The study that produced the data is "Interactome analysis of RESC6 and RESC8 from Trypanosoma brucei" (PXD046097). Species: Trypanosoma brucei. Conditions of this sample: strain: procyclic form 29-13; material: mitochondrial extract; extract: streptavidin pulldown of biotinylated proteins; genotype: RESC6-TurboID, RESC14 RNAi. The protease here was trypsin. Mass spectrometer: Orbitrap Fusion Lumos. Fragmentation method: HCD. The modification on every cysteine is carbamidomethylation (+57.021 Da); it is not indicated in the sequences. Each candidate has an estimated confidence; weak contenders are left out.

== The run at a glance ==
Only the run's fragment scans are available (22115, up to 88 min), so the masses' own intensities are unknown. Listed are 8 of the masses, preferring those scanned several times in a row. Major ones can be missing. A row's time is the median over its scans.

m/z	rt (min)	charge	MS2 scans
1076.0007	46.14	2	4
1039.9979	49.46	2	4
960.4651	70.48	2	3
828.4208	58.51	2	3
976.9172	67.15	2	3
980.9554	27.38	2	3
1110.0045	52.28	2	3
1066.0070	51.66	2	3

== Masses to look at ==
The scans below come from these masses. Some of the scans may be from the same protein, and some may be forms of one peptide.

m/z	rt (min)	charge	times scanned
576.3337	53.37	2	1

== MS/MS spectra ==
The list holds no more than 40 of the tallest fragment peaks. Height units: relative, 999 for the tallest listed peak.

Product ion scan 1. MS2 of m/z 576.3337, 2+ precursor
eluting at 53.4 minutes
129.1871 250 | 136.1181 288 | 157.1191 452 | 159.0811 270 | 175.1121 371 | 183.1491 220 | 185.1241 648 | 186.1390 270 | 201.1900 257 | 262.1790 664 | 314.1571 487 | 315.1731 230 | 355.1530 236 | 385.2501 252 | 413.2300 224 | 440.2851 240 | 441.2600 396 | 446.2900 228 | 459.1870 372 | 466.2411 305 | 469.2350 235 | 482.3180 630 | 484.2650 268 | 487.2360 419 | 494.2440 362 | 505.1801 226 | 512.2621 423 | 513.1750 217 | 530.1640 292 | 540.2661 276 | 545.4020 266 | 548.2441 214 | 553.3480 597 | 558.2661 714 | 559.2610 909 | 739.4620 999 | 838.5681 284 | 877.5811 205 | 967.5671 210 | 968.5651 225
Proposed peptide: LAEVWAPLPR
Posterior probability: 99%
Fragment ions: [(175.1121, "y1"), (185.1241, "b2"), (314.1571, "b3"), (385.2501, "y3"), (413.2300, "b4"), (482.3180, "y4"), (484.2650, "y8(2+)"), (553.3480, "y5"), (967.5671, "y8"), (968.5651, "y8+i")]

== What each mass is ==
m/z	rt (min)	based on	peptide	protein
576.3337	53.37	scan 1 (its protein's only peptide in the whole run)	LAEVWAPLPR	10C8.75 (rests on one peptide)